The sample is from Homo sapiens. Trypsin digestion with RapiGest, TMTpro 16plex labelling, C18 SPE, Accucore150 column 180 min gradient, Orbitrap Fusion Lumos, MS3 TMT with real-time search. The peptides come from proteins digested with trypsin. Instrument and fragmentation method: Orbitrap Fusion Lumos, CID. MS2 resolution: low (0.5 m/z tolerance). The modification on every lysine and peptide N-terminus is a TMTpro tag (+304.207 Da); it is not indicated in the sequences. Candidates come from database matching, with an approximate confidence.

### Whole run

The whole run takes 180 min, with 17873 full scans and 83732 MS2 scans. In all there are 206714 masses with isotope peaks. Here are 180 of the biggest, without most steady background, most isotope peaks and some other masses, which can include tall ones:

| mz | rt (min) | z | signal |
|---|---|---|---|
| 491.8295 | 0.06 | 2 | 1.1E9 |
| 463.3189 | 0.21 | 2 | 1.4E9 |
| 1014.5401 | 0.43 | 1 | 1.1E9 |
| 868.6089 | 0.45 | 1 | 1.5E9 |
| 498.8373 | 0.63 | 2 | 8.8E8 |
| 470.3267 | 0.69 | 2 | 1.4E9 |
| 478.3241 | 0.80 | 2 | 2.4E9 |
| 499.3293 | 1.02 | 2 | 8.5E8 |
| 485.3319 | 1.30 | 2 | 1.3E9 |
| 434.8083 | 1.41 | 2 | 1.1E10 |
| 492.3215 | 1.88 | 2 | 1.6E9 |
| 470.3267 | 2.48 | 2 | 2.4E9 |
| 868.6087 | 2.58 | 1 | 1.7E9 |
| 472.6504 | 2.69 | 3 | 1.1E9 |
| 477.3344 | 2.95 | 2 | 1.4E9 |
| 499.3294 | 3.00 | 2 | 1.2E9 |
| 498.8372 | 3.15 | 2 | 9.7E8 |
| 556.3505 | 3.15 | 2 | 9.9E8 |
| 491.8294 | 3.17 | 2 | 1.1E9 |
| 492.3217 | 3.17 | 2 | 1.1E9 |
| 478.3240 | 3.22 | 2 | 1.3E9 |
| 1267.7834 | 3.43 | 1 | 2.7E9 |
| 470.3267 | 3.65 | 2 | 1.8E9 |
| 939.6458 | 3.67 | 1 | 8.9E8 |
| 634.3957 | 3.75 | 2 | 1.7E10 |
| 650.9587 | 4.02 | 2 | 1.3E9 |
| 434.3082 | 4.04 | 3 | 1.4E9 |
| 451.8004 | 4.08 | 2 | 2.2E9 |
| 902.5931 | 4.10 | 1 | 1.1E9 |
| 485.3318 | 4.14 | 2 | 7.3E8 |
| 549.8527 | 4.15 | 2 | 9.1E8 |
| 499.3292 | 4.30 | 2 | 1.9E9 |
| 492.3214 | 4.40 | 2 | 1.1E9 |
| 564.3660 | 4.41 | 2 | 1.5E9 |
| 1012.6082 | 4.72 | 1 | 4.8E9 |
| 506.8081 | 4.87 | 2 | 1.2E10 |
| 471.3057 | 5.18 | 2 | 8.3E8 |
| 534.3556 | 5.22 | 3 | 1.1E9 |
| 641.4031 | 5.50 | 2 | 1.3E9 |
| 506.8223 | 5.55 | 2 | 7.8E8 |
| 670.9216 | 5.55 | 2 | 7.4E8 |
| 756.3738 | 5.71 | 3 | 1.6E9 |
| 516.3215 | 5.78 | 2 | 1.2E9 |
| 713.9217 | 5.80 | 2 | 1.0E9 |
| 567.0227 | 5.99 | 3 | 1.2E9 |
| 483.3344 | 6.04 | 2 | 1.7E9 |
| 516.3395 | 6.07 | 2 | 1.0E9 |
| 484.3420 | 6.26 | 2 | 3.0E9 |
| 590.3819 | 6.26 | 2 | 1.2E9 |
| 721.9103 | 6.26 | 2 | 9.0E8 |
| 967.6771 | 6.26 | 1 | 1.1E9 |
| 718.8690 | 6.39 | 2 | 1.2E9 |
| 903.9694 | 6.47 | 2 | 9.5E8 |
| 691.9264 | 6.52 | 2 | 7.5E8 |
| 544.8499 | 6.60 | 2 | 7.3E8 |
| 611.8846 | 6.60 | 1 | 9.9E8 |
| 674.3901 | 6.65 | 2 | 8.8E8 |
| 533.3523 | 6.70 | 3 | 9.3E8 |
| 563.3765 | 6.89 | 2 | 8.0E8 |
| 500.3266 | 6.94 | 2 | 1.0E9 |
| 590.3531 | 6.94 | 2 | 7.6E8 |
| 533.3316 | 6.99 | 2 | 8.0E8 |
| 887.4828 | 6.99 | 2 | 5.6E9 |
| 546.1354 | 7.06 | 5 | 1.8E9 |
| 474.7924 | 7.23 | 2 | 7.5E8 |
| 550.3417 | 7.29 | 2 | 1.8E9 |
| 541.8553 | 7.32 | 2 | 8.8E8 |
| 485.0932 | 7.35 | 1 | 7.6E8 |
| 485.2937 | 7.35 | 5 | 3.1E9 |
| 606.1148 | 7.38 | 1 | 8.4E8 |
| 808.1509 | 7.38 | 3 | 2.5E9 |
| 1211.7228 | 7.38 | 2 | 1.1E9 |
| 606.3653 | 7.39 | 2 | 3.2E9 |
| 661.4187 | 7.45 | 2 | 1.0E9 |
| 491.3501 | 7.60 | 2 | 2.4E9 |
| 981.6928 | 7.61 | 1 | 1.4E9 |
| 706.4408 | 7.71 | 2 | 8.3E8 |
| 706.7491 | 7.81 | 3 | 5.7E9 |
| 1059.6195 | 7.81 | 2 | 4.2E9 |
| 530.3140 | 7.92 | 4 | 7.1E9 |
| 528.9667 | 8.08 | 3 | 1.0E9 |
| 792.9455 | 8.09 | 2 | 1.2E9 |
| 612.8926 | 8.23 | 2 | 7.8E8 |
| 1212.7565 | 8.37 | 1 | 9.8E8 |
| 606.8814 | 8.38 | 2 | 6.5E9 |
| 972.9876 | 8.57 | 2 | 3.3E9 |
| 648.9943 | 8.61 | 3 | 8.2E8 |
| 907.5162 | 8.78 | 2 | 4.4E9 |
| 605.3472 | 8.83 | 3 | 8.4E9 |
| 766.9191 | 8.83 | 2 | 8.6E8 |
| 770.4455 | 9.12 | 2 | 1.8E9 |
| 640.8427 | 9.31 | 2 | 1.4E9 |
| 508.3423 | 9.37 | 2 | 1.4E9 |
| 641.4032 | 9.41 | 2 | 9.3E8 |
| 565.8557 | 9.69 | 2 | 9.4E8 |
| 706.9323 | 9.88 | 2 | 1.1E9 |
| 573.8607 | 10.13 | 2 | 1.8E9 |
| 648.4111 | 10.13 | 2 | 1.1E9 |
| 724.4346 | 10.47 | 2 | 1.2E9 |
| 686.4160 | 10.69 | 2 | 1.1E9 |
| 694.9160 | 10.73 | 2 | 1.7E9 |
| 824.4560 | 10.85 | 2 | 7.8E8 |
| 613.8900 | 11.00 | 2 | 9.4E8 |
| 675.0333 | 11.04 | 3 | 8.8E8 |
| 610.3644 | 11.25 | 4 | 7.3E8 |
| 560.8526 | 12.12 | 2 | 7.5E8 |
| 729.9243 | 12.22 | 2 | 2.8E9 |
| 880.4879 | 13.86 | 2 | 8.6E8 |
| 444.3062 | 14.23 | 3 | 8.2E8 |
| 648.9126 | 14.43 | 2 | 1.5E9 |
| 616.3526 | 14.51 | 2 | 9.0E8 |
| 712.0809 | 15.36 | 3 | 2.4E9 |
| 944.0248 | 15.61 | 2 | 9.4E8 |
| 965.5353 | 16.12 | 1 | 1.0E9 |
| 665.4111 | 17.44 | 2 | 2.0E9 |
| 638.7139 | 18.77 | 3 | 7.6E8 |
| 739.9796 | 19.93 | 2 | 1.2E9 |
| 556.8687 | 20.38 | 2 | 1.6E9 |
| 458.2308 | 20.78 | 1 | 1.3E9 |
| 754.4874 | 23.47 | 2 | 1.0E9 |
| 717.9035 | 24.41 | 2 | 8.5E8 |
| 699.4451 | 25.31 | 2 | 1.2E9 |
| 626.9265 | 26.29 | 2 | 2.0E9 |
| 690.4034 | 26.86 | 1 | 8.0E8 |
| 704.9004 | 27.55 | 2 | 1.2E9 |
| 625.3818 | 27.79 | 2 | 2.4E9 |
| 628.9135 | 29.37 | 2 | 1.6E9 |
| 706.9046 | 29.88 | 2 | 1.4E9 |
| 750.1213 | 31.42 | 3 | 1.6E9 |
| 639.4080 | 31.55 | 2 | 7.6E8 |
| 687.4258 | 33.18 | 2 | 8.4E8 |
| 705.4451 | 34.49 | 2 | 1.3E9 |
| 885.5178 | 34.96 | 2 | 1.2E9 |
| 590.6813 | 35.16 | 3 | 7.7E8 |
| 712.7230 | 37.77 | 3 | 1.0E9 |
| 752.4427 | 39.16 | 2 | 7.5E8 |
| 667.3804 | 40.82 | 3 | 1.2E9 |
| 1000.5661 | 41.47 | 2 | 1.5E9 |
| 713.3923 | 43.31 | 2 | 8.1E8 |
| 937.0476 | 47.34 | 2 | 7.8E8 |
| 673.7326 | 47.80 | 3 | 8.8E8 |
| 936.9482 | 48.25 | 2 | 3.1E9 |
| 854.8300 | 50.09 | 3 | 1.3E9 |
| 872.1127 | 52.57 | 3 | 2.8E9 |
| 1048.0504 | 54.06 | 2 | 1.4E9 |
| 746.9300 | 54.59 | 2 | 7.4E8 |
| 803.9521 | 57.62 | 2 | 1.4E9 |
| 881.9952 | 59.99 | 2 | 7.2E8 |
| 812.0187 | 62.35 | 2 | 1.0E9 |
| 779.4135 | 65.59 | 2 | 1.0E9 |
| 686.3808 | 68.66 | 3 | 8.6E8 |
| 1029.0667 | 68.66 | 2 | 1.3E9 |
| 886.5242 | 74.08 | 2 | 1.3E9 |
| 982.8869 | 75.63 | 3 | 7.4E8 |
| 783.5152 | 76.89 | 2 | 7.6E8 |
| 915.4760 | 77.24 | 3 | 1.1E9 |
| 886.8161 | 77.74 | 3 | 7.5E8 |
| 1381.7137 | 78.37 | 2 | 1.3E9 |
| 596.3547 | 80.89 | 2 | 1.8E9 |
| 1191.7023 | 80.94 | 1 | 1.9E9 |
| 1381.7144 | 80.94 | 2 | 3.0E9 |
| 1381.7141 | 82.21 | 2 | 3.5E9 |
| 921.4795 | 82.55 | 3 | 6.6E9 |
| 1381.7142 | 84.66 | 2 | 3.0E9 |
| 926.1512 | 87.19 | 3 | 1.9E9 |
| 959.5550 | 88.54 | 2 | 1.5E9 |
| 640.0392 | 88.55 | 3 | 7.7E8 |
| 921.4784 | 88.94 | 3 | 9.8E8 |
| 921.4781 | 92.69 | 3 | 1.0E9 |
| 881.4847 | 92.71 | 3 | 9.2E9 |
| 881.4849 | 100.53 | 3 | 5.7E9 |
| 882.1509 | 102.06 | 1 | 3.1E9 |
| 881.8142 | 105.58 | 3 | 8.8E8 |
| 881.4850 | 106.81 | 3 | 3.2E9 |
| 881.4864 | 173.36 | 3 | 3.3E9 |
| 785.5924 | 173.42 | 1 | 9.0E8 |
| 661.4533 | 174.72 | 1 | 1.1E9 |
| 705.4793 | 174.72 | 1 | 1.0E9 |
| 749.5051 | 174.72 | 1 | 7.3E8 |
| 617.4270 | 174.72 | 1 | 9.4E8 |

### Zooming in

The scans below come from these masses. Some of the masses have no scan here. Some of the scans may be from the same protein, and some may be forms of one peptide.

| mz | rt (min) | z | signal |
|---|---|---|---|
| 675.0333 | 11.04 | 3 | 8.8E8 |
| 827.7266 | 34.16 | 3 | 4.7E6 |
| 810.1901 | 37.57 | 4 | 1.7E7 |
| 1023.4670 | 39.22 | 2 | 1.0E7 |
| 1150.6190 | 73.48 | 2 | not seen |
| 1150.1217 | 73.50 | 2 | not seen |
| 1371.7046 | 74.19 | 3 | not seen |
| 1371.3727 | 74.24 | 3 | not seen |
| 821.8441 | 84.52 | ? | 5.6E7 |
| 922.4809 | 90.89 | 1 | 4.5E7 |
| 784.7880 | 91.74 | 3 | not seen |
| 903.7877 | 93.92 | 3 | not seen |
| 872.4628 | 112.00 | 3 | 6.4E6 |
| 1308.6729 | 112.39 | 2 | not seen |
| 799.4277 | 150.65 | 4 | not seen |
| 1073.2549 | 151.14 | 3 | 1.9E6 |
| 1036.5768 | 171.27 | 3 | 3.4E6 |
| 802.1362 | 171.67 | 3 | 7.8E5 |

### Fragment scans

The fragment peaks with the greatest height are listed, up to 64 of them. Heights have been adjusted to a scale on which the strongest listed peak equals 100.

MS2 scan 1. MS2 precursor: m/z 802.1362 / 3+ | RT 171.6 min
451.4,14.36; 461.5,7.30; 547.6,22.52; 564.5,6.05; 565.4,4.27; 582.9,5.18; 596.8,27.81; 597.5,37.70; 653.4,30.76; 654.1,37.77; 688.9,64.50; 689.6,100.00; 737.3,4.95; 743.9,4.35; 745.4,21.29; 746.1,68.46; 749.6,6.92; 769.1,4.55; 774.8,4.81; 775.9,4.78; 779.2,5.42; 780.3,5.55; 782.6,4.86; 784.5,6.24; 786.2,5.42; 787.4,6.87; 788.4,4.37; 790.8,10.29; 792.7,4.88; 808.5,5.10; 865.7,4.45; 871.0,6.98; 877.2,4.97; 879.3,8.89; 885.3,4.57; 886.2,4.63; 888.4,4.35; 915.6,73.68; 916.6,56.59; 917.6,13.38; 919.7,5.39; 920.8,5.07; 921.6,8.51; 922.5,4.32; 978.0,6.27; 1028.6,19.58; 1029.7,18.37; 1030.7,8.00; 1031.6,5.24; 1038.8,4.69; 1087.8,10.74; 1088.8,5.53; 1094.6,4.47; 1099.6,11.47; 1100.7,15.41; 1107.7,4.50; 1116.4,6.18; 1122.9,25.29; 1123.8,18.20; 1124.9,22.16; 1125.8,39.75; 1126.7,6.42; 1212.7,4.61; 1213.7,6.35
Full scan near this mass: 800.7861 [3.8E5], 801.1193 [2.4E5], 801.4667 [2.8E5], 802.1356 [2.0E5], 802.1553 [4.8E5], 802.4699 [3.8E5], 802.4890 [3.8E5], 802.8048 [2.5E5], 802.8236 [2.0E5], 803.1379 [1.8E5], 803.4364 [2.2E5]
Fragment assignments: 915.6 = y9, 688.9 = b11++, 653.4 = b10++, 596.8 = b9++, 547.6 = b8++, 745.4 = b12++, 1028.6 = y10, 1099.6 = y11, 879.3 = b15++, 921.6 = b6, 808.5 = b5, 1212.7 = y12, 922.5 = b6 isotope
Assignment: AAVFDLDGVLALPAVFGVLGR, 90%
Protein: Bifunctional epoxide hydrolase 2 (EPHX2, P34913)

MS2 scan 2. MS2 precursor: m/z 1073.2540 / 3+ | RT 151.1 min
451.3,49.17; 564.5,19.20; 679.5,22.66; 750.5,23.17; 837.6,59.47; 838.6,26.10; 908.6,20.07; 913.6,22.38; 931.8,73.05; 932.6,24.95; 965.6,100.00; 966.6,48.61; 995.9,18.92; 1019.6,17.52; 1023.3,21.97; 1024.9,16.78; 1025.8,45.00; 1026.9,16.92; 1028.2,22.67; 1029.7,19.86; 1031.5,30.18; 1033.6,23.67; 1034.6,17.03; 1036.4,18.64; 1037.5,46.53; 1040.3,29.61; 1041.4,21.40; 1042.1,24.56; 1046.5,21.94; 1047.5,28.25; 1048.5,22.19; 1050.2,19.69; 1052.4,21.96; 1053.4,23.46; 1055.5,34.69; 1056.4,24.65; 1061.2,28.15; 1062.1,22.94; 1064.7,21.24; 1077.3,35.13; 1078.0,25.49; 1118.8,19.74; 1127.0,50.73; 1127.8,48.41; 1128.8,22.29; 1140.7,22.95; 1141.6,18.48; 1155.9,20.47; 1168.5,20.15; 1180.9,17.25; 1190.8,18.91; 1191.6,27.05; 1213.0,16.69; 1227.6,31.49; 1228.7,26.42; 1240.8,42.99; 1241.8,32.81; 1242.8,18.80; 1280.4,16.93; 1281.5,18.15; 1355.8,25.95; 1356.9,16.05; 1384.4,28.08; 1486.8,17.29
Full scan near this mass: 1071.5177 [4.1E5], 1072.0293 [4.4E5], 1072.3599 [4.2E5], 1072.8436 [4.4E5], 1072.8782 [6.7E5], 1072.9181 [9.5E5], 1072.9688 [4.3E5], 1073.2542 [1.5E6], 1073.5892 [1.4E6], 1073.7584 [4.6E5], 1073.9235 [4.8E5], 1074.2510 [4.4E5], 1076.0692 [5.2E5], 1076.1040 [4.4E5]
Fragment assignments: 965.6 = y7, 837.6 = y5, 1127.0 = b17++, 451.3 = y1, 966.6 = y7 isotope, 1240.8 = b9, 1241.8 = b9 isotope, 1227.6 = y9, 1384.4 = b23++, 1228.7 = y9 isotope, 838.6 = y5 isotope, 1355.8 = y10, 1078.0 = b16++, 750.5 = y4, 679.5 = y3, 913.6 = b6, 1064.7 = y8, 1155.9 = b18++, 908.6 = y6, 564.5 = y2, 1356.9 = y10 isotope
Assignment: VVSPIIDVINMDN(+0.98)FQYVGASADLK, 25%; or VVSPIIDVINMDNFQYVGASADLK at M+1, 25%; or VVSPIIDVIN(+0.98)MDNFQYVGASADLK, 20%; or VVSPIIDVINMDNFQ(+0.98)YVGASADLK, 15%
Protein: Polypeptide N-acetylgalactosaminyltransferase 2 (GALNT2, Q10471)

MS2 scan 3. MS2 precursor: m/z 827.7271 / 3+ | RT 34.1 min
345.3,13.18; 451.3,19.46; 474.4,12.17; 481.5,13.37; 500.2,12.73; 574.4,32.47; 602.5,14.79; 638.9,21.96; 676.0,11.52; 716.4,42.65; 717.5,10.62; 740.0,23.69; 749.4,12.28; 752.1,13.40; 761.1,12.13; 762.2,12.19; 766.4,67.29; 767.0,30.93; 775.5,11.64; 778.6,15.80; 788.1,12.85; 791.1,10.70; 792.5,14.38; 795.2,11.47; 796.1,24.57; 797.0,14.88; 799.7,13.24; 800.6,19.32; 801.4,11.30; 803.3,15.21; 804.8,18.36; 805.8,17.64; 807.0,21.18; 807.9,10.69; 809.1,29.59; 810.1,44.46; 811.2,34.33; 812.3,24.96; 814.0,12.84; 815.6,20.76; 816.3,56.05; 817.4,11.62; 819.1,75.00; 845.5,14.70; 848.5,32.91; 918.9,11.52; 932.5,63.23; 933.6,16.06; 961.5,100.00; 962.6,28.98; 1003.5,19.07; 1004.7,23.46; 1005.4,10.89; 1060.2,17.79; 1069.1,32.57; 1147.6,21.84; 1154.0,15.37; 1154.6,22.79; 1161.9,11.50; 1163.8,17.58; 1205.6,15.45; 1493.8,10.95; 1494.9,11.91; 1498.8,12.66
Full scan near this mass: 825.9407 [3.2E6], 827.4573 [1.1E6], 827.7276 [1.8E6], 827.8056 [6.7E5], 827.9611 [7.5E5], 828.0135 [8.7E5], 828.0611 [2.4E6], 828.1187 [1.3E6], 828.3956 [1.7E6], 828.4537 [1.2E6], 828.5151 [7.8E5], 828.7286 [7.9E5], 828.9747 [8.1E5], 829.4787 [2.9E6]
Fragment assignments: 961.5 = b6, 819.1 = b12++, 766.4 = b11-H2O++, 932.5 = y8, 810.1 = b12-H2O++, 716.4 = y6, 848.5 = b5, 1069.1 = b16++, 574.4 = b7++, 962.6 = b6 isotope, 740.0 = b10++, 1004.7 = b15++, 1147.6 = b7, 1003.5 = y9, 1060.2 = b16-H2O++, 1205.6 = y11, 1154.0 = b18++, 602.5 = y5, 845.5 = y7, 345.3 = y3, 749.4 = b4, 474.4 = y4, 761.1 = y13++, 775.5 = b11++, 717.5 = y6 isotope
Assignment: EAEDVIWEDSASENQEGLR, 99%
Protein: Ribonuclease H2 subunit A (RNASEH2A, O75792)

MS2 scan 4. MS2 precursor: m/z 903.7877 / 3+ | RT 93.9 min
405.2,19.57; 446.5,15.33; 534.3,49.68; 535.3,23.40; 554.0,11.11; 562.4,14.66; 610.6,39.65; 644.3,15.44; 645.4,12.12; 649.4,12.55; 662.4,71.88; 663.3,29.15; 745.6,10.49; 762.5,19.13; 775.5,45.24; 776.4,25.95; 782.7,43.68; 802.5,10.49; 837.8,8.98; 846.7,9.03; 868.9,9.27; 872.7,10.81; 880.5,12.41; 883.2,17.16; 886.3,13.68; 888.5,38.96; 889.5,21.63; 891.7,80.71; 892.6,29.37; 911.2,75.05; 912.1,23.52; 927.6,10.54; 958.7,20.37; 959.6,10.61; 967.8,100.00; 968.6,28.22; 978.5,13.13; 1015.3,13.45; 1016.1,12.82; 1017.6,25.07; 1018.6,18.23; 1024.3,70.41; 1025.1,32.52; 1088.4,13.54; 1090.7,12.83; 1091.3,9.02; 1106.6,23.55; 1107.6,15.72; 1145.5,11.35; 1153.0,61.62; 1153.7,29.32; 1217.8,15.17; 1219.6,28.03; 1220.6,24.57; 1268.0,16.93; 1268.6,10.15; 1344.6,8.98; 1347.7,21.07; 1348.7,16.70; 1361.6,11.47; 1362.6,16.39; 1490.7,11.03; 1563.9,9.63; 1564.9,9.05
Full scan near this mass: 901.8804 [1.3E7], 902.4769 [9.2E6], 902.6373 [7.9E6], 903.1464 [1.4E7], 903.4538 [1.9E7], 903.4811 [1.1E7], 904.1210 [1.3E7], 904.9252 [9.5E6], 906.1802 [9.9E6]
Fragment assignments: 967.8 = b15++, 891.7 = b6, 911.2 = b14++, 662.4 = y5, 1024.3 = b16++, 1153.0 = b18++, 534.3 = y4, 775.5 = y6, 782.7 = b12++, 610.6 = b9++, 888.5 = y7, 892.6 = b6 isotope, 663.3 = y5 isotope, 1219.6 = b9, 776.4 = y6 isotope, 1017.6 = y8, 1220.6 = b9 isotope, 1106.6 = b8, 535.3 = y4 isotope, 889.5 = y7 isotope, 405.2 = y3, 762.5 = b5, 1018.6 = y8 isotope, 1268.0 = b20++, 1107.6 = b8 isotope, 644.3 = y5-H2O, 1217.8 = b19++, 562.4 = b3, 978.5 = b7, 649.4 = b4, 1361.6 = y11, 1145.5 = y9 or y20++, 1490.7 = y12, 802.5 = y13++, 1344.6 = y11-NH3
Assignment: DAASLESQLQ(+0.98)DTQELLQEETR, 55%; or DAASLESQLQDTQ(+0.98)ELLQEETR, 25%; or DAASLESQ(+0.98)LQDTQELLQEETR, 10%
Protein: Myosin-10 (MYH10, P35580)

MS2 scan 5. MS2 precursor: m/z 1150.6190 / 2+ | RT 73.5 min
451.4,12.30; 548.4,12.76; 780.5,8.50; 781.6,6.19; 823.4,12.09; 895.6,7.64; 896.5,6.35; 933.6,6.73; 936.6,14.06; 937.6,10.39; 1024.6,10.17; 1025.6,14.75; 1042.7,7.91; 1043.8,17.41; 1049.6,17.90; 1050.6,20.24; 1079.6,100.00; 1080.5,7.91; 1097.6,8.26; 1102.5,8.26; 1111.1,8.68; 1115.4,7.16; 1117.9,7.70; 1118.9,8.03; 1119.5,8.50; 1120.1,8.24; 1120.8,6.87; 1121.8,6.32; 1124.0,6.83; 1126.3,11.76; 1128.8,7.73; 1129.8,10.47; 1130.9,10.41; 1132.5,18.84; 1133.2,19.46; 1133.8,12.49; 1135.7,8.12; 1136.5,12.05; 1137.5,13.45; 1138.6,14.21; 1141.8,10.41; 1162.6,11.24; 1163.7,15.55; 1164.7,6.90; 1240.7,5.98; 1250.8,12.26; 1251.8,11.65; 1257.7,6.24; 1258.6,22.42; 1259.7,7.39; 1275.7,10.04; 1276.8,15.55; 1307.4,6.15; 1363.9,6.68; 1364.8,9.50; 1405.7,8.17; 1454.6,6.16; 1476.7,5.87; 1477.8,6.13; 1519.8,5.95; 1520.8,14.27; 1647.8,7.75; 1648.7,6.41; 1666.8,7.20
Fragment assignments: 1049.6 = b6, 936.6 = b5, 1137.5 = y7, 451.4 = y1, 1250.8 = y8, 823.4 = b4, 1251.8 = y8 isotope, 1162.6 = b7, 937.6 = b5 isotope, 1024.6 = y6, 1275.7 = b8, 780.5 = y4, 1647.8 = b11, 895.6 = y5, 1363.9 = y9, 1648.7 = b11 isotope, 1257.7 = b8-H2O, 1519.8 = b10
Assignment: MEEEILLLEDQNSK at M+1, 85%
Protein: Myosin-10 (MYH10, P35580)

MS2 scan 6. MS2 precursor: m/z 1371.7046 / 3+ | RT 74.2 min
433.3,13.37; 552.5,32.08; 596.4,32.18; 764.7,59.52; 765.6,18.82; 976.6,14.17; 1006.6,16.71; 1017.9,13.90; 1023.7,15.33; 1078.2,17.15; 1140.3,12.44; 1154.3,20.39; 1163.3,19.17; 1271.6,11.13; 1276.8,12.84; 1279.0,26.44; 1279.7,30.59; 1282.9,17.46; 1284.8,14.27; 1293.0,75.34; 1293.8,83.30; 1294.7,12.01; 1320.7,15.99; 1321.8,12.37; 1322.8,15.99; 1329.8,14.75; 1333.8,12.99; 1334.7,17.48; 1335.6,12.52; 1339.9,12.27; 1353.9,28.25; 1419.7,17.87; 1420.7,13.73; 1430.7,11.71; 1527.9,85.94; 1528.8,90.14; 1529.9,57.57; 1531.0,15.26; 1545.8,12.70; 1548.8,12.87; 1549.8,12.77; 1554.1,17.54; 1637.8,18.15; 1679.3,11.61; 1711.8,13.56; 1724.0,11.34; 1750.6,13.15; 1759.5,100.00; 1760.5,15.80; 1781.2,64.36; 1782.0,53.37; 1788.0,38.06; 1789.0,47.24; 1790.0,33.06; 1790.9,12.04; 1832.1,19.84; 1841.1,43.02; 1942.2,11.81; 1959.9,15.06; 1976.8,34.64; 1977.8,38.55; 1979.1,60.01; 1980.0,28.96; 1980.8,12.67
Fragment assignments: 1528.8 = y13 isotope, 1527.9 = y13, 1293.0 = b20++, 1781.2 = b31++, 764.7 = y13++, 1789.0 = y15 isotope, 1788.0 = y15, 596.4 = b2, 552.5 = y2, 1154.3 = b18-H2O++, 1163.3 = b18++, 1637.8 = b28++, 1006.6 = y7-NH3, 1023.7 = y7, 433.3 = b1, 1333.8 = y11, 1276.8 = y10, 1430.7 = y12
Assignment: QYPAN(+0.98)QGQEVEYFVAGTHPYPPGPGVALTADTK at M+1, 30%; or QYPANQGQ(+0.98)EVEYFVAGTHPYPPGPGVALTADTK at M+1, 25%; or QYPANQGQEVEYFVAGTHPYPPGPGVALTADTK at M+2, 20%; or QYPANQ(+0.98)GQEVEYFVAGTHPYPPGPGVALTADTK at M+1, 10%
Protein: Pleiotropic regulator 1 (PLRG1, O43660)

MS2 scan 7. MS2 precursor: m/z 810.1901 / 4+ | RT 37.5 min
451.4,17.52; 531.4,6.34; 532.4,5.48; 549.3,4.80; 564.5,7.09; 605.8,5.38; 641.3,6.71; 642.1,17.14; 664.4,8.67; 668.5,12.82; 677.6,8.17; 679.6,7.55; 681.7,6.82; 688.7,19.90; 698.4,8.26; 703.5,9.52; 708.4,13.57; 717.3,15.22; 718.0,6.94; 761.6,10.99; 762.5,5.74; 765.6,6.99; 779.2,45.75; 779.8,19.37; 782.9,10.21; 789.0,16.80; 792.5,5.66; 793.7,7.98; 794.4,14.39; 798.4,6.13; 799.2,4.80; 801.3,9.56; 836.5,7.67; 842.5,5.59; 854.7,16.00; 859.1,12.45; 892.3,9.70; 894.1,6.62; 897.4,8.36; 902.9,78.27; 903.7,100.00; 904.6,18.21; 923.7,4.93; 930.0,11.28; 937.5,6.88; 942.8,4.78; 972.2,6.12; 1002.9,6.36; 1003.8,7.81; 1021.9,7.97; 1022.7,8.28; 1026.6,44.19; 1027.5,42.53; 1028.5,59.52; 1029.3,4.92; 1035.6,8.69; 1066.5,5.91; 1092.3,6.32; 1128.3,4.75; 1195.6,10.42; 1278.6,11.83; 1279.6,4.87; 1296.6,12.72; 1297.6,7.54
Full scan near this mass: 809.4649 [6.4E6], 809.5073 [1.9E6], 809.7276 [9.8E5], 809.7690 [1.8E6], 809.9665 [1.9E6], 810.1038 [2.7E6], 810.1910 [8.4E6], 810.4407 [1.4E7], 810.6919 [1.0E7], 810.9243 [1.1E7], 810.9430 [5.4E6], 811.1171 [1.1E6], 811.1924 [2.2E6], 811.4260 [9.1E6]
Fragment assignments: 903.7 = y5, 902.9 = y10++, 779.2 = b15+++, 904.6 = y5 isotope, 451.4 = y1, 854.7 = y9++ or b17+++, 717.3 = b10++, 708.4 = b10-H2O++, 668.5 = y6++, 1296.6 = b9, 859.1 = b13++ or y17+++, 1278.6 = b9-H2O, 761.6 = y7++, 1195.6 = b8, 892.3 = b18+++, 664.4 = b3, 897.4 = y18+++, 677.6 = y3, 836.5 = b5, 1297.6 = b9 isotope, 564.5 = y2, 937.5 = b6, 531.4 = b2-H2O, 1066.5 = b7, 1279.6 = b9-H2O isotope, 549.3 = b2
Assignment: EDDTATEETHPVSWKPEIIK, 99%
Protein: Pleiotropic regulator 1 (PLRG1, O43660)

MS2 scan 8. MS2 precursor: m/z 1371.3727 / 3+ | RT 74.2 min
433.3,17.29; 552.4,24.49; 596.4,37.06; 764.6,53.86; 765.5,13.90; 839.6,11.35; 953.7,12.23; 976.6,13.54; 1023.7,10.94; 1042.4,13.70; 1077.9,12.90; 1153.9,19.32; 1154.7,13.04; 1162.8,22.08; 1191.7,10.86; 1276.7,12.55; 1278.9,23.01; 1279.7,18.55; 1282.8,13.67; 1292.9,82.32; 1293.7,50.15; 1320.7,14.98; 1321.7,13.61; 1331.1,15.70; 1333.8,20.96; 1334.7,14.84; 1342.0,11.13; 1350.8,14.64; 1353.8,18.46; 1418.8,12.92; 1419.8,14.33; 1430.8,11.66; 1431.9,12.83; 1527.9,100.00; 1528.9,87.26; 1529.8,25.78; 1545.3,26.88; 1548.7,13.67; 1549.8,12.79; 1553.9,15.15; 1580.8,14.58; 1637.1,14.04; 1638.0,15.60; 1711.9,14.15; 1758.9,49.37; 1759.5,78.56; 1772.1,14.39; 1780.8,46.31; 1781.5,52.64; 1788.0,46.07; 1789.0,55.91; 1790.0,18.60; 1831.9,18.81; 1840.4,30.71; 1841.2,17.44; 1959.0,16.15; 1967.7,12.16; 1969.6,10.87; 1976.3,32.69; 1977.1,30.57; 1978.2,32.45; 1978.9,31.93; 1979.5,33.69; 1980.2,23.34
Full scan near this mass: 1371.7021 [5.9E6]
Fragment assignments: no ion series assigned
Assignment: not identified

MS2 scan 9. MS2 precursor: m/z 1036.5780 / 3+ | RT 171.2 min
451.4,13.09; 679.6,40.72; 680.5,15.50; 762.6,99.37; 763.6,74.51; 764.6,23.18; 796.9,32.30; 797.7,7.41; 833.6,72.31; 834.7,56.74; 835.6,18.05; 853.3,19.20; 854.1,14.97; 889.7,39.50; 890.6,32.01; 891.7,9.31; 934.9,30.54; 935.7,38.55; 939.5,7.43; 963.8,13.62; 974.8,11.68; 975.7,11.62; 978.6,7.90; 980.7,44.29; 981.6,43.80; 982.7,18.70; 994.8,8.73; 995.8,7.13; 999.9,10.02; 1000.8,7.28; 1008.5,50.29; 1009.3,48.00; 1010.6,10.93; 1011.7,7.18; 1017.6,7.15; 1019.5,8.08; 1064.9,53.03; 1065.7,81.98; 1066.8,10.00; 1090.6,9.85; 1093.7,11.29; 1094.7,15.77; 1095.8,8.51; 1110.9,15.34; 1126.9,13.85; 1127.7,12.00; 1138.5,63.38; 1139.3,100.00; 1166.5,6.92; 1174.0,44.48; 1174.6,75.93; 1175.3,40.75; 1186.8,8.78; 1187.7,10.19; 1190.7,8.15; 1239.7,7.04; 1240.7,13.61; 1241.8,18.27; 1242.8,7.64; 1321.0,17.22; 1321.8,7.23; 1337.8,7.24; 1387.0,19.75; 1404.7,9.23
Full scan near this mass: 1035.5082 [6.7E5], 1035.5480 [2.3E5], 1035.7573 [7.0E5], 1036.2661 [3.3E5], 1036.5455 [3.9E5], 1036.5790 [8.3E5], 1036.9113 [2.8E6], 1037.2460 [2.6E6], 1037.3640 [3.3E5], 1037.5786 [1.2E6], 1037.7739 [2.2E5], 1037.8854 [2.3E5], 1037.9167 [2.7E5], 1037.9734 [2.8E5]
Fragment assignments: 762.6 = y6, 833.6 = y7, 1138.5 = b17++, 1064.9 = b16++, 1008.5 = b15++, 1174.0 = b18++, 980.7 = y8, 679.6 = b4, 889.7 = b6, 934.9 = b14++, 1387.0 = y11-NH3, 853.3 = b13++, 680.5 = b4 isotope, 1240.7 = y10, 451.4 = y3, 1093.7 = y9, 1186.8 = b9
Assignment: SSTVPIPTVNQYLYFLFAPTLIYR, 90%
Protein: Sterol O-acyltransferase 1 (SOAT1, P35610)

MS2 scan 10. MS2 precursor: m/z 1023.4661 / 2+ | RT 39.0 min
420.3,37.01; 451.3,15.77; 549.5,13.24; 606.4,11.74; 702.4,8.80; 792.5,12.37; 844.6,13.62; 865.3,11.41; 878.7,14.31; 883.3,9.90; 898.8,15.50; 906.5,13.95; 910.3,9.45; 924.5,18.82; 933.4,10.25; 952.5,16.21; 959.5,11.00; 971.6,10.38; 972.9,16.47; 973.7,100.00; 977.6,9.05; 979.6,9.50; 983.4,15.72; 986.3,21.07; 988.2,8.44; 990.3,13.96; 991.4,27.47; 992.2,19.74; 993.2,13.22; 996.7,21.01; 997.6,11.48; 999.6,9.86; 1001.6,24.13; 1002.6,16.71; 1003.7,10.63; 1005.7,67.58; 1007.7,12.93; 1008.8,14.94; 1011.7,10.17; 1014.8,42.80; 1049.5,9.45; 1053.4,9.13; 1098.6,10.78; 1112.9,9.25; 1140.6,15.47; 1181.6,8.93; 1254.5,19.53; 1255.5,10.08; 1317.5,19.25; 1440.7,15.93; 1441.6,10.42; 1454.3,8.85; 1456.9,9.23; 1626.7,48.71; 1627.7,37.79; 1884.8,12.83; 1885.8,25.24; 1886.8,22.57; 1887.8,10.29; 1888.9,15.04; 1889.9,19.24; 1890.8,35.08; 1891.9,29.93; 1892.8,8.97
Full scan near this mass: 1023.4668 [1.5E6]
Fragment assignments: 1626.7 = y12, 1014.8 = p-H2O++, 1627.7 = y12 isotope, 420.3 = b1, 1254.5 = y10, 952.5 = y7, 1440.7 = y11, 1140.6 = y9, 906.5 = b4, 792.5 = b3, 606.4 = b2, 865.3 = y6, 1441.6 = y11 isotope, 1255.5 = y10 isotope, 1053.4 = y8, 1181.6 = b7, 702.4 = y5
Assignment: DWWNSTSYSNYYR, 99%
Protein: Sterol O-acyltransferase 1 (SOAT1, P35610)

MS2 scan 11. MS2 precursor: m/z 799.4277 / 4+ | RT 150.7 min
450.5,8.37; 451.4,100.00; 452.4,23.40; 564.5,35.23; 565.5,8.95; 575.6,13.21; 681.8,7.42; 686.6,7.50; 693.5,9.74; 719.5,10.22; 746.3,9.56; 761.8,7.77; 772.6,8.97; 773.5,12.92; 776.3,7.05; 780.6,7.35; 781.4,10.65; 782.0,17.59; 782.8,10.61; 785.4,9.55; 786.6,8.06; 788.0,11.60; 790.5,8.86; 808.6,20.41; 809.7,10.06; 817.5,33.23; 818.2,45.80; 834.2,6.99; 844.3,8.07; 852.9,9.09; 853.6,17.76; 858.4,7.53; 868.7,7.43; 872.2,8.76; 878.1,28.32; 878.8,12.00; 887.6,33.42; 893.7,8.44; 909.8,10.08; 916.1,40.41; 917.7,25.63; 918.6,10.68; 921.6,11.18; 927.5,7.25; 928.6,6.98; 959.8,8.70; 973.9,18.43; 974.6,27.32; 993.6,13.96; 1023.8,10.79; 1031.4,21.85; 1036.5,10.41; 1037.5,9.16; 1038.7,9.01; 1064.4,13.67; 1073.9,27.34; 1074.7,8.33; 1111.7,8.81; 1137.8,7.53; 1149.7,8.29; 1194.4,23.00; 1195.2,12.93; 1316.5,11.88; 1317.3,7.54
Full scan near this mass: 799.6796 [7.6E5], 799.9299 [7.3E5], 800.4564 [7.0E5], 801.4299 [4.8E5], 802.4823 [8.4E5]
Fragment assignments: 451.4 = y1, 564.5 = y2, 817.5 = b12++, 1073.9 = b17++, 917.7 = b14++, 452.4 = y1 isotope, 1194.4 = b19++, 808.6 = y4, 1316.5 = b21++, 921.6 = y5 or b6, 1023.8 = y15++, 781.4 = y11++, 1036.5 = b7, 719.5 = b4, 809.7 = y4 isotope, 693.5 = y3, 852.9 = b13++, 565.5 = y2 isotope, 790.5 = y4-H2O, 959.8 = y14++, 1149.7 = b8, 681.8 = y9++
Assignment: LDGETTDLQDQIAELQAQIDELK, 99%
Protein: Myosin-10 (MYH10, P35580)

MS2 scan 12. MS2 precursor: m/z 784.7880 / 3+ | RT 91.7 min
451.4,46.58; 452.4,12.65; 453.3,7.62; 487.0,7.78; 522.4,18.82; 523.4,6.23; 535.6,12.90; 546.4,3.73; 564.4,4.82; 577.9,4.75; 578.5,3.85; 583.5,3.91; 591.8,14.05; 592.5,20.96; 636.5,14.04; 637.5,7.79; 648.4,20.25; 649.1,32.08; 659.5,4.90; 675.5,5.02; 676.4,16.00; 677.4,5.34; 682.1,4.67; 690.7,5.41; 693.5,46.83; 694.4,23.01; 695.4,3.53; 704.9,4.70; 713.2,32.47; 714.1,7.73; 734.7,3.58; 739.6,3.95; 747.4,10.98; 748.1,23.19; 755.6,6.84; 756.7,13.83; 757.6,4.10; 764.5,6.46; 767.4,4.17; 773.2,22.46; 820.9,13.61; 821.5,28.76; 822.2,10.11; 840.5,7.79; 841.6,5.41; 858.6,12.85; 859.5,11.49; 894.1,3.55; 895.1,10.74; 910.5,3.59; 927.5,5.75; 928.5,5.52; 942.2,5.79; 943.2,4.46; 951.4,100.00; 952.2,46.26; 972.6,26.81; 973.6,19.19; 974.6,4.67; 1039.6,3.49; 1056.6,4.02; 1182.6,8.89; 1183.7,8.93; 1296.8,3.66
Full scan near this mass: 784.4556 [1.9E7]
Fragment assignments: 951.4 = b15++, 693.5 = y4, 451.4 = y1, 713.2 = b10++, 972.6 = b6, 694.4 = y4 isotope, 648.4 = b9++, 973.6 = b6 isotope, 522.4 = y2, 676.4 = y4-NH3, 591.8 = b8++, 636.5 = y3, 756.7 = b11++, 820.9 = b12-H2O++, 535.6 = b7++, 858.6 = b5 or b13++, 452.4 = y1 isotope, 747.4 = y11++, 1182.6 = b8, 637.5 = y3 isotope, 840.5 = y5, 523.4 = y2 isotope, 927.5 = y6, 677.4 = y4-NH3 isotope, 675.5 = y4-H2O, 659.5 = b3, 1056.6 = y7, 546.4 = b2, 910.5 = y6-NH3, 1039.6 = y7-NH3
Assignment: QLLQANPILESFGNAK at M+1, 50%; or QLLQ(+0.98)ANPILESFGNAK, 25%; or QLLQAN(+0.98)PILESFGNAK, 10%
Protein: Myosin-10 (MYH10, P35580)

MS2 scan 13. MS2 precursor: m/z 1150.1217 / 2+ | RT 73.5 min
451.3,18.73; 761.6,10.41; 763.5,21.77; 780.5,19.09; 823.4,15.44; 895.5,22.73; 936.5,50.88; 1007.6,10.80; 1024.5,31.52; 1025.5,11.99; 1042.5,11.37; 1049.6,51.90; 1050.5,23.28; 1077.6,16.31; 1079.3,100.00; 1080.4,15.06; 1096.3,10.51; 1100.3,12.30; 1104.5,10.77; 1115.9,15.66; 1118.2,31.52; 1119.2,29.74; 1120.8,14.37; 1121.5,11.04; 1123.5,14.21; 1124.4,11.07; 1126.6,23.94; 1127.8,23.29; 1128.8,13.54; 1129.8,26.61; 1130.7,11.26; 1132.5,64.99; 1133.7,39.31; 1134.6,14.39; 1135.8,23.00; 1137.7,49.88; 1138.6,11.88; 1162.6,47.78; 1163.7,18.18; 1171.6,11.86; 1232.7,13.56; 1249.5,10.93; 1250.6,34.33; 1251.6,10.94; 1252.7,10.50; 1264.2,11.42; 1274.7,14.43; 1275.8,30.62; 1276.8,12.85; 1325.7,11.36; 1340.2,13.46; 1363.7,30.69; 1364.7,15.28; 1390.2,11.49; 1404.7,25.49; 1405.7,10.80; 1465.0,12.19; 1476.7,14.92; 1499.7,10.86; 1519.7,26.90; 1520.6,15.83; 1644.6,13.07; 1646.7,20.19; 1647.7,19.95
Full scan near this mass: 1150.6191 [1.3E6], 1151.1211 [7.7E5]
Fragment assignments: 1049.6 = b6, 936.5 = b5, 1137.7 = y7, 1162.6 = b7, 1250.6 = y8, 1024.5 = y6, 1363.7 = y9, 1275.8 = b8, 1519.7 = b10, 1404.7 = b9, 1050.5 = b6 isotope, 895.5 = y5, 763.5 = y4-NH3, 780.5 = y4, 451.3 = y1, 1163.7 = b7 isotope, 1520.6 = b10 isotope, 823.4 = b4, 1364.7 = y9 isotope, 1476.7 = y10, 1232.7 = y8-H2O, 1276.8 = b8 isotope, 1025.5 = y6 isotope, 1138.6 = y7 isotope, 1251.6 = y8 isotope, 1007.6 = y6-NH3, 1405.7 = b9 isotope
Assignment: MEEEILLLEDQNSK, 99%
Protein: Myosin-10 (MYH10, P35580)

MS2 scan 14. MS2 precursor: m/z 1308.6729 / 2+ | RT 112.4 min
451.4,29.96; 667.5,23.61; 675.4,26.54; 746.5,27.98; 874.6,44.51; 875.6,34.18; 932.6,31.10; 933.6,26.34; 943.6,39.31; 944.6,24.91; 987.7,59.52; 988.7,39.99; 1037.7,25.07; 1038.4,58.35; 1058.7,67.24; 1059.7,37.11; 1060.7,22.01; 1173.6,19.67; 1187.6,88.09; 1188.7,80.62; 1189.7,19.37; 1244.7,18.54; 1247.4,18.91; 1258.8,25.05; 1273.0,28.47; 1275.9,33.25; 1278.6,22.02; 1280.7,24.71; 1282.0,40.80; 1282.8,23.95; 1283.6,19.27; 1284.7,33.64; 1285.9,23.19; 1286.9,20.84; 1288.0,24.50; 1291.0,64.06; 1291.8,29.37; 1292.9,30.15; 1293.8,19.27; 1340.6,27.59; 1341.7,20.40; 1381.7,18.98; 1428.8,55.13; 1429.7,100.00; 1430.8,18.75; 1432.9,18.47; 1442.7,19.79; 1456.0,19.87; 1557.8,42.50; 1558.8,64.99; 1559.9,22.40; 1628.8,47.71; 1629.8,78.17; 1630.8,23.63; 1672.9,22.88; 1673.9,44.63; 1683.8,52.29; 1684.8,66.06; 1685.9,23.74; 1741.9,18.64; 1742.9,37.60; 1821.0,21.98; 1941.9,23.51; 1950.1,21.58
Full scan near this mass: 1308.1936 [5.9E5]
Fragment assignments: 1429.7 = b10, 1187.6 = y7, 1058.7 = y6, 1558.8 = b11, 1428.8 = y9, 1628.8 = y11, 1673.9 = b12, 1557.8 = y10, 943.6 = y5, 451.4 = y1, 746.5 = b4, 675.4 = b3, 944.6 = y5 isotope, 667.5 = y3, 1941.9 = y14, 1559.9 = b11 isotope, 1821.0 = b13, 1950.1 = b14, 1430.8 = b10 isotope, 1741.9 = y12
Assignment: ELQAQ(+0.98)IAELQEDFESEK, 90%
Protein: Myosin-10 (MYH10, P35580)

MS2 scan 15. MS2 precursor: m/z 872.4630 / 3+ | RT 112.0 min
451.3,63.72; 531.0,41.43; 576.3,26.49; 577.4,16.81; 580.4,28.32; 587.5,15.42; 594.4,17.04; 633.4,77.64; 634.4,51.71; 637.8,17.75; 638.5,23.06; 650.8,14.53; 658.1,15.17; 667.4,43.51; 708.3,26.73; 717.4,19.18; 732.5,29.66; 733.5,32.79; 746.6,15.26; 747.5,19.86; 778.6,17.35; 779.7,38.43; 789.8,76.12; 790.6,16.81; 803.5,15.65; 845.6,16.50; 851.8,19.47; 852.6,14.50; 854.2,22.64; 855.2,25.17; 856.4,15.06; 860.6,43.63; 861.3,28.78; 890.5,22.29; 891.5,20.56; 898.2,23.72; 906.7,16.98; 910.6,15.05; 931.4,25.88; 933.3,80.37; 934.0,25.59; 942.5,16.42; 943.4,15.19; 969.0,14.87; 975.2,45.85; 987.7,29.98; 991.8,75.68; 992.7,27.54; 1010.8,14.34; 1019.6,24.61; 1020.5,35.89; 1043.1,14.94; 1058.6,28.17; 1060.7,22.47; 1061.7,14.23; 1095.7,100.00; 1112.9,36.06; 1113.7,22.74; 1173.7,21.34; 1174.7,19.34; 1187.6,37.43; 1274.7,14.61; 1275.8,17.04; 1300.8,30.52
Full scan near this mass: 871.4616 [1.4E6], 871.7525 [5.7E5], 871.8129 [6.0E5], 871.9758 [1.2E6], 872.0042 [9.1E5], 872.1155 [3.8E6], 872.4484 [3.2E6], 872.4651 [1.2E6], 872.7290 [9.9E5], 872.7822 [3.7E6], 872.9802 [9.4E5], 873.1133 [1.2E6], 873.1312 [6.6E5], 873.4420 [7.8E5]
Compared with scan 14, the neutral mass is about 0.96 Da lighter. Recurring here: that scan's b4, y1, y3 and y7.
Fragment assignments: 451.3 = y1, 975.2 = b14++, 667.4 = y3, 779.7 = y10++ or b11++, 1187.6 = y7, 1300.8 = b9, 987.7 = b6, 580.4 = y2, 1058.6 = b7 or y6, 594.4 = b8++ or y7++, 746.6 = b4, 910.6 = b13++, 650.8 = b9++
Assignment: ELQAQIAELQEDFESEK, 99%
Protein: Myosin-10 (MYH10, P35580)

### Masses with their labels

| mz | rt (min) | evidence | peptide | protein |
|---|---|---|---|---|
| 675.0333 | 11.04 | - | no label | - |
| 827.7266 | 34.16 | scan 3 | EAEDVIWEDSASENQEGLR | RNASEH2A |
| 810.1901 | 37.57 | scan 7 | EDDTATEETHPVSWKPEIIK | PLRG1 |
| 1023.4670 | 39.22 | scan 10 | DWWNSTSYSNYYR | SOAT1 |
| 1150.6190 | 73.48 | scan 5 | MEEEILLLEDQNSK at M+1 | MYH10 |
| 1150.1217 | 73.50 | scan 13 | MEEEILLLEDQNSK | MYH10 |
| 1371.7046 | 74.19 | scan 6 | QYPAN(+0.98)QGQEVEYFVAGTHPYPPGPGVALTADTK at M+1 (uncertain) | PLRG1 |
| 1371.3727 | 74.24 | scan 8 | no label | - |
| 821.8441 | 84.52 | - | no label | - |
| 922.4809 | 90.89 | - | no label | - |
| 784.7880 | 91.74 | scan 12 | QLLQANPILESFGNAK at M+1 (modification uncertain) | MYH10 |
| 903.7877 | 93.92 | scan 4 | DAASLESQLQ(+0.98)DTQELLQEETR (site uncertain) | MYH10 |
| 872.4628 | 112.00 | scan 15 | ELQAQIAELQEDFESEK | MYH10 |
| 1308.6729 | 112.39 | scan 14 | ELQAQ(+0.98)IAELQEDFESEK | MYH10 |
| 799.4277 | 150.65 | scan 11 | LDGETTDLQDQIAELQAQIDELK | MYH10 |
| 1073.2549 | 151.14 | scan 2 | VVSPIIDVINMDN(+0.98)FQYVGASADLK (modification uncertain) | GALNT2 |
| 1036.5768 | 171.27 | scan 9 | SSTVPIPTVNQYLYFLFAPTLIYR | SOAT1 |
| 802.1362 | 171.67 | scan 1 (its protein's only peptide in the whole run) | AAVFDLDGVLALPAVFGVLGR | EPHX2 (rests on one peptide) |

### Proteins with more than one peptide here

- Scans 4, 5, 11, 12, 13, 14 and 15: 5 peptides of Myosin-10 (MYH10, P35580). These scans cover residues 217-232, 983-996, 1060-1082, 1115-1131 and 1309-1329 of its 1976 residues.
- Scans 6 and 7: 2 peptides of Pleiotropic regulator 1 (PLRG1, O43660). These scans cover residues 81-113 and 491-510 of its 514 residues.
- Scans 9 and 10: 2 peptides of Sterol O-acyltransferase 1 (SOAT1, P35610). These scans cover residues 286-309 and 406-418 of its 550 residues.